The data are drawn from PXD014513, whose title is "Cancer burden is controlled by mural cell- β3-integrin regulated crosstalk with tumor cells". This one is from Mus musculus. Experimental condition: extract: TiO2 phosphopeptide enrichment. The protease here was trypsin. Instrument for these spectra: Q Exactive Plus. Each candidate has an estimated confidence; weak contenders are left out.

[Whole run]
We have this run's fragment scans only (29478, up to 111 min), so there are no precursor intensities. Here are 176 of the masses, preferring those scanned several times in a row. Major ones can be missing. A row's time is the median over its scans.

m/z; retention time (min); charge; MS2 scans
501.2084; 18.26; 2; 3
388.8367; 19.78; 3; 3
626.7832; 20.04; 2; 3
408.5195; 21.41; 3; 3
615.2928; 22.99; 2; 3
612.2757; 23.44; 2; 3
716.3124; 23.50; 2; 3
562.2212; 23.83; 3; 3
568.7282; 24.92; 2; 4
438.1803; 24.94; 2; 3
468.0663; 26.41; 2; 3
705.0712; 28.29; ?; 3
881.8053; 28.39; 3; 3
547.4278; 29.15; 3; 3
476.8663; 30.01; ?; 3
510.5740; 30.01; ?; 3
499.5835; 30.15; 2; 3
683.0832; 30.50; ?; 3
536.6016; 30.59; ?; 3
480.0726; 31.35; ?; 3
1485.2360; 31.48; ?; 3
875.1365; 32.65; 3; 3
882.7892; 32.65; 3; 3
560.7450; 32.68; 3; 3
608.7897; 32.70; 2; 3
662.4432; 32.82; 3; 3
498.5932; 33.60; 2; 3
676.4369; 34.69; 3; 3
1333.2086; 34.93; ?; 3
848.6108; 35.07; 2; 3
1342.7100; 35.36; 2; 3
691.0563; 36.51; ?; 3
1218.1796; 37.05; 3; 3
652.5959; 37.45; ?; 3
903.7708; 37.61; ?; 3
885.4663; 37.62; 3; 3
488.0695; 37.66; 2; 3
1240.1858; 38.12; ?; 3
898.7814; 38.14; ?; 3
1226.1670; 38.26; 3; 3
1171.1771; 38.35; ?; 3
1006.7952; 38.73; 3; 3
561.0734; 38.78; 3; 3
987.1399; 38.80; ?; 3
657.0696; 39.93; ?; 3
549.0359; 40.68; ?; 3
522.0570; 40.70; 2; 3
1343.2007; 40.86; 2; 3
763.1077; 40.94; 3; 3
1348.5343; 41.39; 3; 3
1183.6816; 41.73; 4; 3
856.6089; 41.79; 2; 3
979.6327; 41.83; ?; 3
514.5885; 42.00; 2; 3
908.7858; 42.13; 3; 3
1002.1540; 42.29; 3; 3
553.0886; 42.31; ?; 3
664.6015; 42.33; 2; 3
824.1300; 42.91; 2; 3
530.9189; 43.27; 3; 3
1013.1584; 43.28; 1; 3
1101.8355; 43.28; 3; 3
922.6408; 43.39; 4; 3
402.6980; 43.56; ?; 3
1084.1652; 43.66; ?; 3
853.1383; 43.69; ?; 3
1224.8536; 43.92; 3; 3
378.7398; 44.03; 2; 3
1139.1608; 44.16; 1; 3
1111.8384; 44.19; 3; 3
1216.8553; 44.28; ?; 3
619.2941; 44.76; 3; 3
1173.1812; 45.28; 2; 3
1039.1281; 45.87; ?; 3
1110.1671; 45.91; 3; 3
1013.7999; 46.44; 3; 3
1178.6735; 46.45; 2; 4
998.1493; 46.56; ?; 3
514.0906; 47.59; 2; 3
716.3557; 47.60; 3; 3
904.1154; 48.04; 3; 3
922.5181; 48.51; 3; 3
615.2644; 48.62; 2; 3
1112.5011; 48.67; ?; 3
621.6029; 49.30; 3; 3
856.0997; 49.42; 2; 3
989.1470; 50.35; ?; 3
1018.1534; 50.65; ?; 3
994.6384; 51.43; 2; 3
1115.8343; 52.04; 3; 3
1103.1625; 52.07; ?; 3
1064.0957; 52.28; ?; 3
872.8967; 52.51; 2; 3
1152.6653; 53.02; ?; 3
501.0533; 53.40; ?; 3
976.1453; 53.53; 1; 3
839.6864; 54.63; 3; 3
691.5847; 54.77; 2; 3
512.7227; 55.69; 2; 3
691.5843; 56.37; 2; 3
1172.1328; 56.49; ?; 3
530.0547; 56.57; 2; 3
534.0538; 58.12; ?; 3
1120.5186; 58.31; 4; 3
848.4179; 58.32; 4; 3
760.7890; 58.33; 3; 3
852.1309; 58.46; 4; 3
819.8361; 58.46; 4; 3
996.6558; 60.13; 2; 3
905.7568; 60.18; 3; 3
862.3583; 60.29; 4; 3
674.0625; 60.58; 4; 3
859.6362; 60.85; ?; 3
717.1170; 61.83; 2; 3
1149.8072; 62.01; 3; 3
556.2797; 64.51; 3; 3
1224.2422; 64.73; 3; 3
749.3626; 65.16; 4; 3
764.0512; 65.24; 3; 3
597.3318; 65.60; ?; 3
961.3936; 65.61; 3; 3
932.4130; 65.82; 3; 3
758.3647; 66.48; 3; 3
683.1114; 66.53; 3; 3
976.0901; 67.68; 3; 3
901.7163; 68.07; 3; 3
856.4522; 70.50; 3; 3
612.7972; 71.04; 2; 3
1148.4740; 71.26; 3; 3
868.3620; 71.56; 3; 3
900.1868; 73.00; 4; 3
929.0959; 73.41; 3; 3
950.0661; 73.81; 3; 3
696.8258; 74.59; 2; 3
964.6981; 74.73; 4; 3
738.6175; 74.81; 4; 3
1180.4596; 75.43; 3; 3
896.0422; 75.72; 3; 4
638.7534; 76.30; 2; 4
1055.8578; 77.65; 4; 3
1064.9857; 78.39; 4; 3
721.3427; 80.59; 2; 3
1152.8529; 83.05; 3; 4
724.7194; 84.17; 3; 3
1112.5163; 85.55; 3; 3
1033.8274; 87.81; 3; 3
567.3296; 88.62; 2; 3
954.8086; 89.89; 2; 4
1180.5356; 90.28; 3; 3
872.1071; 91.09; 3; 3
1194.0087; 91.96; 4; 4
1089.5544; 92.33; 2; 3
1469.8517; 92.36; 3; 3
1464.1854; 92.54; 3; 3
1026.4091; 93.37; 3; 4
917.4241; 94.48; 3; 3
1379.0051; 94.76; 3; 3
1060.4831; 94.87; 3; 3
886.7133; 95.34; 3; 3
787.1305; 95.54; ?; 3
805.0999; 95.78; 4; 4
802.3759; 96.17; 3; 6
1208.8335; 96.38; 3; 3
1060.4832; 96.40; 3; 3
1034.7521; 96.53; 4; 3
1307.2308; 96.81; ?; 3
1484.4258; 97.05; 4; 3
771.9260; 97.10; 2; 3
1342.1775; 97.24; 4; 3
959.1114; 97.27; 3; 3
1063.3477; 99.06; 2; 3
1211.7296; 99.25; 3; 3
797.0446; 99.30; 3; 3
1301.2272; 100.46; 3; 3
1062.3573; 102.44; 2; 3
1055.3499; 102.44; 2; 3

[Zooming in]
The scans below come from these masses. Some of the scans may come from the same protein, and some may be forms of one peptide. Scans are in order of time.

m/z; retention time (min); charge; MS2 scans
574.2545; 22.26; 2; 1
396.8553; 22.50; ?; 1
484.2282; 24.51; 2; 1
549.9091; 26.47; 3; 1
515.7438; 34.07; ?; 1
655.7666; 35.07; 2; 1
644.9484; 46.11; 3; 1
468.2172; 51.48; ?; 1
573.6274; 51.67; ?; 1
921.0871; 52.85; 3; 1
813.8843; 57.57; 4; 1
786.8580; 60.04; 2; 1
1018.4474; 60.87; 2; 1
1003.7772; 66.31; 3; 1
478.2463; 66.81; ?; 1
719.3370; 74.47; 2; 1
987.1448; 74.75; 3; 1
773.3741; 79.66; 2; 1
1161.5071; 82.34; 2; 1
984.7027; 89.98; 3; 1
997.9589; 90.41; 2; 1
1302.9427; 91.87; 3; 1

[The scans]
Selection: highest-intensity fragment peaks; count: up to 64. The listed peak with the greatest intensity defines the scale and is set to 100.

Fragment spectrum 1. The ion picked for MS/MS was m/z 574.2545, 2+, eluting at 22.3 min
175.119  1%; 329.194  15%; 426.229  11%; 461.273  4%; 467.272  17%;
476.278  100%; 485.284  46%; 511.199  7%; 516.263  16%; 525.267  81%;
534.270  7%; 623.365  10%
Plausible peptides: unassigned

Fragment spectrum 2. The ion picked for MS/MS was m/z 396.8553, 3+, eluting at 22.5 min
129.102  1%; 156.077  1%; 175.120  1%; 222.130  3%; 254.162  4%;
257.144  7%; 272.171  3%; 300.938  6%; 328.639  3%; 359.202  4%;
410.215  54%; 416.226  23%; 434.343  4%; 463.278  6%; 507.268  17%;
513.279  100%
Plausible peptides: {"RPSS(+79.97)PAPGPSR": "70%", "RPS(+79.97)SPAPGPSR": "30%"}
Annotation (top candidate): y1+ = 175.120; b2+ = 254.162; y5++ = 257.144; y3+ = 359.202; b4-H3PO4+ = 410.215; y4+ = 416.226; b5-H3PO4+ = 507.268; y5+ = 513.279

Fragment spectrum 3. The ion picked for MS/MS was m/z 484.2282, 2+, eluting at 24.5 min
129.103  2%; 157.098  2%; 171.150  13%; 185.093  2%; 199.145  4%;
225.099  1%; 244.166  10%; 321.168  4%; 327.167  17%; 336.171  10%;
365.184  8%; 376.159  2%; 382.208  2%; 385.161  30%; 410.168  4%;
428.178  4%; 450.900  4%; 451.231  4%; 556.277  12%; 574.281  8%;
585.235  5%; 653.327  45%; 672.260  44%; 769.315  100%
Plausible peptides: {"VVPSSSS(+79.97)PK": "85%", "VVPSSS(+79.97)SPK": "5%", "VVPSS(+79.97)SSPK": "5%"}
Annotation (top candidate): y1-H2O+ = 129.103; int PS-CO = 157.098; a2+ = 171.150; int PS = 185.093; b2+ = 199.145; y2+ = 244.166; y7-H3PO4++ = 336.171; y7-H2O++ = 376.159; y7++ = 385.161; y6-H3PO4+ = 574.281; y5+ = 585.235; y6+ = 672.260; y7+ = 769.315

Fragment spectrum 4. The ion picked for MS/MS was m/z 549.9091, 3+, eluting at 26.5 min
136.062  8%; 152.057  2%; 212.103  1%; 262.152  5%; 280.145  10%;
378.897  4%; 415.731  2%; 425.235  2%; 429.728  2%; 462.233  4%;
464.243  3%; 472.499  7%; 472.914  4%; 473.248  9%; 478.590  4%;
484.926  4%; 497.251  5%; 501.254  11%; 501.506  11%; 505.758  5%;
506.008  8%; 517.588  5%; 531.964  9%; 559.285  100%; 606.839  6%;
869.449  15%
Plausible peptides: {"S(+79.97)TS(+79.97)KSKPNVPAESR": "45%", "S(+79.97)T(+79.97)SKSKPNVPAESR": "20%", "ST(+79.97)S(+79.97)KSKPNVPAESR": "15%", "S(+79.97)TSKS(+79.97)KPNVPAESR": "5%"}
Annotation (top candidate): int PN = 212.103; y2+ = 262.152; y5++ = 280.145; y4+ = 462.233; y5+ = 559.285; y11++ = 606.839; y8+ = 869.449

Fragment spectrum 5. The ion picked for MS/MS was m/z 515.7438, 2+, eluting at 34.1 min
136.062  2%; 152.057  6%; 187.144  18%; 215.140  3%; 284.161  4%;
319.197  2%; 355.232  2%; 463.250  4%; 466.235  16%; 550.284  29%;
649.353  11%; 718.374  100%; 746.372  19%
Plausible peptides: {"TIS(+79.97)VSGSTAK": "99%"}
Annotation: a2+ = 187.144; b2+ = 215.140; b3-H3PO4+ = 284.161; y3+ = 319.197; y5+ = 463.250; y6+ = 550.284; y7+ = 649.353; y8-H3PO4+ = 718.374

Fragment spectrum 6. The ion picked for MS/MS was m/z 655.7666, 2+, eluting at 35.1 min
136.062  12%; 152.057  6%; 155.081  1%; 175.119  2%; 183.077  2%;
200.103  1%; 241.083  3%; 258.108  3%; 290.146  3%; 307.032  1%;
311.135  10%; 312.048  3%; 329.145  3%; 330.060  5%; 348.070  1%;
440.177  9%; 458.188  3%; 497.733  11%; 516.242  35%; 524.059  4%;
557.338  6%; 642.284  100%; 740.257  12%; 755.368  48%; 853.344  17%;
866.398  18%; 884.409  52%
Plausible peptides: {"EAQELGS(+79.97)PEDR": "99%"}
Annotation: y1+ = 175.119; b2-H2O+ = 183.077; int AQ = 200.103; int QE = 258.108; y2+ = 290.146; b3-H2O+ = 311.135; b3+ = 329.145; b4-H2O+ = 440.177; b4+ = 458.188; y4+ = 516.242; y6-H3PO4+ = 642.284; y6+ = 740.257; y7-H3PO4+ = 755.368; y7+ = 853.344; y8-H3PO4+ = 884.409

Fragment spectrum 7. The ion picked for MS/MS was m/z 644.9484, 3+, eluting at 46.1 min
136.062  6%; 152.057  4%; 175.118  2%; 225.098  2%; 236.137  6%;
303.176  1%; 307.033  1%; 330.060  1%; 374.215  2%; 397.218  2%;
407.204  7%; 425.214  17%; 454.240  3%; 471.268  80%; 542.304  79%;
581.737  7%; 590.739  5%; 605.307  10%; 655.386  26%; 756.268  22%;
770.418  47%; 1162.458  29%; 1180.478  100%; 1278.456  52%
Plausible peptides: {"HSSLPTES(+79.97)DEDIAPAQR": "65%", "HSSLPT(+79.97)ESDEDIAPAQR": "35%"}
Annotation (top candidate): y1+ = 175.118; b2+ = 225.098; y4++ = 236.137; y2+ = 303.176; y3+ = 374.215; a4+ = 397.218; b4-H2O+ = 407.204; b4+ = 425.214; y4-NH3+ = 454.240; y4+ = 471.268; y5+ = 542.304; b11-H3PO4++ = 590.739; b6-H2O+ = 605.307; y6+ = 655.386; y7+ = 770.418; b11-H3PO4+ = 1180.478; b11+ = 1278.456

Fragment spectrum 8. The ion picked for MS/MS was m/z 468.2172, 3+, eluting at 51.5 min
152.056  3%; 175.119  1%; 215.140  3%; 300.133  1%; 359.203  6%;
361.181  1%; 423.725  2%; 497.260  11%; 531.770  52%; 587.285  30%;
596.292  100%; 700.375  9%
Plausible peptides: {"LES(+79.97)FESLRGER": "99%"}
Annotation: y1+ = 175.119; a2+ = 215.140; y6++ = 359.203; y3+ = 361.181; y7++ = 423.725; y8++ = 497.260; y9-H3PO4++ = 531.770; y10-H3PO4++ = 596.292; y6-NH3+ = 700.375

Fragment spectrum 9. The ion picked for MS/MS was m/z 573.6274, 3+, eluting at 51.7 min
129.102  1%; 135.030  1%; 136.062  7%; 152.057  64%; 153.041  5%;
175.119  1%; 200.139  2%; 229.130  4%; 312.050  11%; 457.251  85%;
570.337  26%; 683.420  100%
Plausible peptides: {"RQNSVNS(+79.97)GILLPANR": "60%", "RQNS(+79.97)VNSGILLPANR": "30%"}
Annotation (top candidate): y1+ = 175.119; y4++ = 229.130; y4+ = 457.251; y5+ = 570.337; y6+ = 683.420

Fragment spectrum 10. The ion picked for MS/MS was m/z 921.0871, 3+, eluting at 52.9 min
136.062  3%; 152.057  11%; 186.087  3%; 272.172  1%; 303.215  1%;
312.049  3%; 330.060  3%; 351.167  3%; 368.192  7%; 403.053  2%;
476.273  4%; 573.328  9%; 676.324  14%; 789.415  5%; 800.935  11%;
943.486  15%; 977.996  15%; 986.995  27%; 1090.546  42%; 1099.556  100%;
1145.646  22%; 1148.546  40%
Plausible peptides: {"ANVT(+79.97)PQSS(+79.97)SELRPTTTAALGSGQEAK": "40%", "ANVT(+79.97)PQSSS(+79.97)ELRPTTTAALGSGQEAK": "35%", "ANVT(+79.97)PQS(+79.97)SSELRPTTTAALGSGQEAK": "5%"}
Annotation (top candidate): b2+ = 186.087; b4-H3PO4+ = 368.192; y7+ = 676.324; y8+ = 789.415; y16++ = 800.935; y19-H3PO4++ = 943.486; y20-H3PO4++ = 986.995; y22-H3PO4++ = 1099.556; y22++ = 1148.546

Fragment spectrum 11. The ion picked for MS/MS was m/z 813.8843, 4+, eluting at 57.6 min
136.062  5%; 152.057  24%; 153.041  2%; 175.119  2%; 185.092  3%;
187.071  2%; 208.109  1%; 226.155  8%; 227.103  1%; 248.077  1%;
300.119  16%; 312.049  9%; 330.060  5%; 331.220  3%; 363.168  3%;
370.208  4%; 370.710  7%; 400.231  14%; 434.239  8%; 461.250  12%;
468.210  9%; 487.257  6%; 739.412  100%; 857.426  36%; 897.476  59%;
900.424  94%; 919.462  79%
Plausible peptides: {"(+42.01)-AADVSVTHRPPLS(+79.97)PEAEAEAETPETVDRR": "30%", "(+42.01)-AADVS(+79.97)VTHRPPLSPEAEAEAETPETVDRR": "30%"}
Annotation (top candidate): y1+ = 175.119; b2+ = 185.092; b3+ = 300.119; y2+ = 331.220; b5-H2O+ = 468.210; y8++ = 487.257; y16++ = 900.424

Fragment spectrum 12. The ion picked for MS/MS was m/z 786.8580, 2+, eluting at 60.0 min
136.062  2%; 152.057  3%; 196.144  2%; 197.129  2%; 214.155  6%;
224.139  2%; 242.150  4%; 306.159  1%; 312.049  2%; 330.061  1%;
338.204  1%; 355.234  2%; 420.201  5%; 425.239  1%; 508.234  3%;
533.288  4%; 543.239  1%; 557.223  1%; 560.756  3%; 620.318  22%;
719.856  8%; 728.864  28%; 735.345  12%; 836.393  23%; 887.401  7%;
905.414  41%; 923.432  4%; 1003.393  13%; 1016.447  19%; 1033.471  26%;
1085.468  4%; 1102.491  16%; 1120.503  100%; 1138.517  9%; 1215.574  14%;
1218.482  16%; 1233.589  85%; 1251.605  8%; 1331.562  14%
Plausible peptides: {"QILSQS(+79.97)TDSLNMR": "95%"}
Annotation: a2+ = 214.155; b2-H2O+ = 224.139; b2+ = 242.150; y2+ = 306.159; b3-NH3+ = 338.204; b3+ = 355.234; y3+ = 420.201; b4-NH3+ = 425.239; y4+ = 533.288; y9-H2O++ = 557.223; y10-H3PO4++ = 560.756; y5+ = 620.318; y6+ = 735.345; y7+ = 836.393; y8-H3PO4+ = 905.414; y8+ = 1003.393; y9-H3PO4+ = 1033.471; y10-H3PO4+ = 1120.503; y10+ = 1218.482; y11-H3PO4+ = 1233.589; y11+ = 1331.562

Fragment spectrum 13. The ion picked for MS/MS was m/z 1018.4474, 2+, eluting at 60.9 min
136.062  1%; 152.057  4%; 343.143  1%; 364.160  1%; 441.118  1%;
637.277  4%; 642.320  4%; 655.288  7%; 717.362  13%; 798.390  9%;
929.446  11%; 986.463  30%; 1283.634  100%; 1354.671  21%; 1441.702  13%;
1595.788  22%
Plausible peptides: {"C(+57.02)LS(+79.97)PGSAPSLGPDGGGGGSGLR": "90%"}
Annotation: b3-H3PO4+ = 343.143; b3+ = 441.118; y15++ = 642.320; b7-H3PO4+ = 655.288; y9+ = 717.362; y19++ = 798.390; y11+ = 929.446; y12+ = 986.463; y15+ = 1283.634; y16+ = 1354.671; y17+ = 1441.702; y19+ = 1595.788

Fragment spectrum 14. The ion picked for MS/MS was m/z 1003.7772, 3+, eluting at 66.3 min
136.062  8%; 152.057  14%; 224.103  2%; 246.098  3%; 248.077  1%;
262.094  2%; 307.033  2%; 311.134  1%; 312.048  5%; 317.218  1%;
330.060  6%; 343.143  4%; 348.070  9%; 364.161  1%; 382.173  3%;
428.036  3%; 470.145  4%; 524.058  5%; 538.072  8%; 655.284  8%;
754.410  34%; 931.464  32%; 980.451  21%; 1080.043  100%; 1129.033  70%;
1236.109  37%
Plausible peptides: {"C(+57.02)LS(+79.97)PGSAPSLGPDGGGGGSGLRAS(+79.97)PGPGELGK": "50%", "C(+57.02)LS(+79.97)PGSAPSLGPDGGGGGS(+79.97)GLRASPGPGELGK": "10%"}
Annotation (top candidate): y3+ = 317.218; b3-H3PO4+ = 343.143; b7-H3PO4+ = 655.284; y8+ = 754.410; y22-H3PO4++ = 931.464; y22++ = 980.451; y25-H3PO4++ = 1080.043; y25++ = 1129.033; y29-H3PO4++ = 1236.109

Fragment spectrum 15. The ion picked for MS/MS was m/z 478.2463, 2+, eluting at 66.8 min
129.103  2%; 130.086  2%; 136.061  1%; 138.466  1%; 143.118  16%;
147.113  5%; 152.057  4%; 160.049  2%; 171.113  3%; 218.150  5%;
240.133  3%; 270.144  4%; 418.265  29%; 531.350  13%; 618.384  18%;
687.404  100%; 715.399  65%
Plausible peptides: {"GLS(+79.97)SLSLAK": "98%"}
Annotation: y1-H2O+ = 129.103; y1-NH3+ = 130.086; a2+ = 143.118; y1+ = 147.113; b2+ = 171.113; y2+ = 218.150; b3-H3PO4+ = 240.133; y4+ = 418.265; y5+ = 531.350; y6+ = 618.384; y7-H3PO4+ = 687.404

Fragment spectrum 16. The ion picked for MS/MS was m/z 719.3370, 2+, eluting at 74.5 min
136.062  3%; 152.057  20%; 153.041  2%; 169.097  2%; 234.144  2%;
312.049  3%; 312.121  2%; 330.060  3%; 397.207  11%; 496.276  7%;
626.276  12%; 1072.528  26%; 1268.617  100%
Plausible peptides: {"VS(+79.97)VDSNLFVYSK": "90%"}
Annotation: b2-H3PO4+ = 169.097; y2+ = 234.144; y3+ = 397.207; y4+ = 496.276; y9+ = 1072.528

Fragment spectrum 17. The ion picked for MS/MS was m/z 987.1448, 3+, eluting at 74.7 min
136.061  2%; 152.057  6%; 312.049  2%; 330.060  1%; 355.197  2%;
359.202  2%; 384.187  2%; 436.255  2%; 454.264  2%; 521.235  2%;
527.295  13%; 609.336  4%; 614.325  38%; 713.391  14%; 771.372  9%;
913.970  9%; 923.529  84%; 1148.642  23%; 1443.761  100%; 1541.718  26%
Plausible peptides: {"GLTTVFSGSGQPASQPES(+79.97)PQPLVSPAPSR": "90%"}
Annotation: b4-H2O+ = 355.197; y3+ = 359.202; int QPAS = 384.187; int PQPL = 436.255; b5-H2O+ = 454.264; y5+ = 527.295; y12-H3PO4++ = 609.336; y6+ = 614.325; y7+ = 713.391; y14++ = 771.372; y18-H3PO4++ = 913.970; y9+ = 923.529; y11+ = 1148.642; y14-H3PO4+ = 1443.761; y14+ = 1541.718

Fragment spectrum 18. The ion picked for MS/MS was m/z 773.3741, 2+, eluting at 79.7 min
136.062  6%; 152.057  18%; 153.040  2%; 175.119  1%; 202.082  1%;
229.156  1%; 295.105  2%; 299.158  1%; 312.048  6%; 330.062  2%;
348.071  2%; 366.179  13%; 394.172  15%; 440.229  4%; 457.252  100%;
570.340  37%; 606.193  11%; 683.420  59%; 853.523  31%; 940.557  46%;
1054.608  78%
Plausible peptides: {"(-17.03)-QNS(+79.97)VNSGILLPANR": "99%"}
Annotation: y1+ = 175.119; int NS = 202.082; b3-H3PO4+ = 295.105; b4-H3PO4+ = 394.172; y4-NH3+ = 440.229; y4+ = 457.252; y5+ = 570.340; b5+ = 606.193; y6+ = 683.420; y8+ = 853.523; y9+ = 940.557; y10+ = 1054.608

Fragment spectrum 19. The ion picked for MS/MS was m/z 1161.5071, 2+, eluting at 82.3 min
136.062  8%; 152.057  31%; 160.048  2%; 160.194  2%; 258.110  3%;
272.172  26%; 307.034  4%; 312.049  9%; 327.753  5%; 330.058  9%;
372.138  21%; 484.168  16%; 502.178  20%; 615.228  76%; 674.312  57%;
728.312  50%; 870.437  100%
Plausible peptides: {"(+42.01)-AEEQDLSEVELS(+79.97)PVGSEEPR": "90%"}
Annotation: int EQ = 258.110; y2+ = 272.172; b3+ = 372.138; int EEQD = 502.178; b5+ = 615.228; y6+ = 674.312; b6+ = 728.312; y8+ = 870.437

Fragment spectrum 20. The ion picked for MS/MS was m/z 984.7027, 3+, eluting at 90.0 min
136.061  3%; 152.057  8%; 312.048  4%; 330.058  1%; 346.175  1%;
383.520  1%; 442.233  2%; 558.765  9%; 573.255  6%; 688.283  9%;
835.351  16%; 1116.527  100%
Plausible peptides: {"EGGIDVS(+79.97)DS(+79.97)DDEDDNLPAIFDTC(+57.02)HR": "60%"}
Annotation: y9++ = 558.765; y4+ = 573.255; y5+ = 688.283; y6+ = 835.351; y9+ = 1116.527

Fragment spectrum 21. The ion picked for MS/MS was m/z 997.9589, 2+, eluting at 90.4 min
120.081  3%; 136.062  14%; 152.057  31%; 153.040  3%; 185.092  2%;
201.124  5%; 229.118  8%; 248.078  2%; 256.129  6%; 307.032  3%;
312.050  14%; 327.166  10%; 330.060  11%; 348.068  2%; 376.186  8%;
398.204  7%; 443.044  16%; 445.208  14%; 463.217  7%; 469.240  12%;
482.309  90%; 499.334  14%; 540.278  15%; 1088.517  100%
Plausible peptides: {"DLFSLDSEGPSPTS(+79.97)PPLR": "55%", "DLFSLDSEGPS(+79.97)PTSPPLR": "30%"}
Annotation (top candidate): imm F = 120.081; int PS = 185.092; a2+ = 201.124; b2+ = 229.118; b3+ = 376.186; b4-H2O+ = 445.208; b4+ = 463.217; y4+ = 482.309; y10+ = 1088.517

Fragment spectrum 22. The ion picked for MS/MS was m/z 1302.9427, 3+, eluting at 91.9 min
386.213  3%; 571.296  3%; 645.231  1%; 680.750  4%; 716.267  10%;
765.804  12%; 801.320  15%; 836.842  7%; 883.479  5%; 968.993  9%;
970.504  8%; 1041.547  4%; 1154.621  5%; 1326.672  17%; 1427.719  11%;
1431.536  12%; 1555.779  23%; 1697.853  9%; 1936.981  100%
Plausible peptides: no confident match

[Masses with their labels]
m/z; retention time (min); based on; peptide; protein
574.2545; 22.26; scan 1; unknown; -
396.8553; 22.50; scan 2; RPSS(+79.97)PAPGPSR (site uncertain); Cenpa
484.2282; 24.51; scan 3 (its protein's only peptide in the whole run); VVPSSSS(+79.97)PK (site uncertain); Jmjd1c (rests on one peptide)
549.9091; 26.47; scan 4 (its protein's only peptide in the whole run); S(+79.97)TS(+79.97)KSKPNVPAESR (site uncertain); Srsf4 (rests on one peptide)
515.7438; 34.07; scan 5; TIS(+79.97)VSGSTAK; Dmxl2
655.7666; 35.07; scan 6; EAQELGS(+79.97)PEDR; Arhgef2
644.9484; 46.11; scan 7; HSSLPTES(+79.97)DEDIAPAQR (site uncertain); Ap3d1
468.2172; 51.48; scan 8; LES(+79.97)FESLRGER; Arhgef2
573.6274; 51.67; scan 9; RQNSVNS(+79.97)GILLPANR (site uncertain); Phlpp2
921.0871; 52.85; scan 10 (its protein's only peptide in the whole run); ANVT(+79.97)PQSS(+79.97)SELRPTTTAALGSGQEAK (only a guess); Plcb4, if the peptide is right (rests on one peptide)
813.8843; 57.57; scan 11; (+42.01)-AADVSVTHRPPLS(+79.97)PEAEAEAETPETVDRR (only a guess); Raver1, if the peptide is right
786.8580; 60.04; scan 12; QILSQS(+79.97)TDSLNMR; Arhgef2
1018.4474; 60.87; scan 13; C(+57.02)LS(+79.97)PGSAPSLGPDGGGGGSGLR; Sox10
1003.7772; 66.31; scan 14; C(+57.02)LS(+79.97)PGSAPSLGPDGGGGGSGLRAS(+79.97)PGPGELGK (only a guess); Sox10, if the peptide is right
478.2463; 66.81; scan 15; GLS(+79.97)SLSLAK; Arhgef2
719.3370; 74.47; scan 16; VS(+79.97)VDSNLFVYSK; Dmxl2
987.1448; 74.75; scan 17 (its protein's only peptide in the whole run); GLTTVFSGSGQPASQPES(+79.97)PQPLVSPAPSR; Espn (rests on one peptide)
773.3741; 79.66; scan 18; (-17.03)-QNS(+79.97)VNSGILLPANR; Phlpp2
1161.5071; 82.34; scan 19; (+42.01)-AEEQDLSEVELS(+79.97)PVGSEEPR; Sox10
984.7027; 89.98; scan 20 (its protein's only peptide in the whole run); EGGIDVS(+79.97)DS(+79.97)DDEDDNLPAIFDTC(+57.02)HR (uncertain); Rrn3, if the peptide is right (rests on one peptide)
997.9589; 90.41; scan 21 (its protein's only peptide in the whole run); DLFSLDSEGPSPTS(+79.97)PPLR (site uncertain); Pagr1a (rests on one peptide)
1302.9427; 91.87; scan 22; unknown; -

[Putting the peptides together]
- Scans 5 and 16: 2 peptides of DmX-like protein 2 (Dmxl2, Q8BPN8). These scans cover residues 1140-1151 and 1397-1406 of its 3032 residues.
- Scans 6, 8, 12 and 15: 4 peptides of Rho guanine nucleotide exchange factor 2 (Arhgef2, Q60875). These scans cover residues 140-148, 169-181, 644-654 and 925-935 of its 985 residues.
- Scans 9 and 18: 2 peptides of PH domain leucine-rich repeat-containing protein phosphatase 2 (Phlpp2, Q8BXA7). These scans cover residues 1204-1218 of its 1320 residues.
- Scans 13 and 19: 2 peptides of Transcription factor SOX-10 (Sox10, Q04888). These scans cover residues 2-43 of its 466 residues. Scan 14 may belong here too.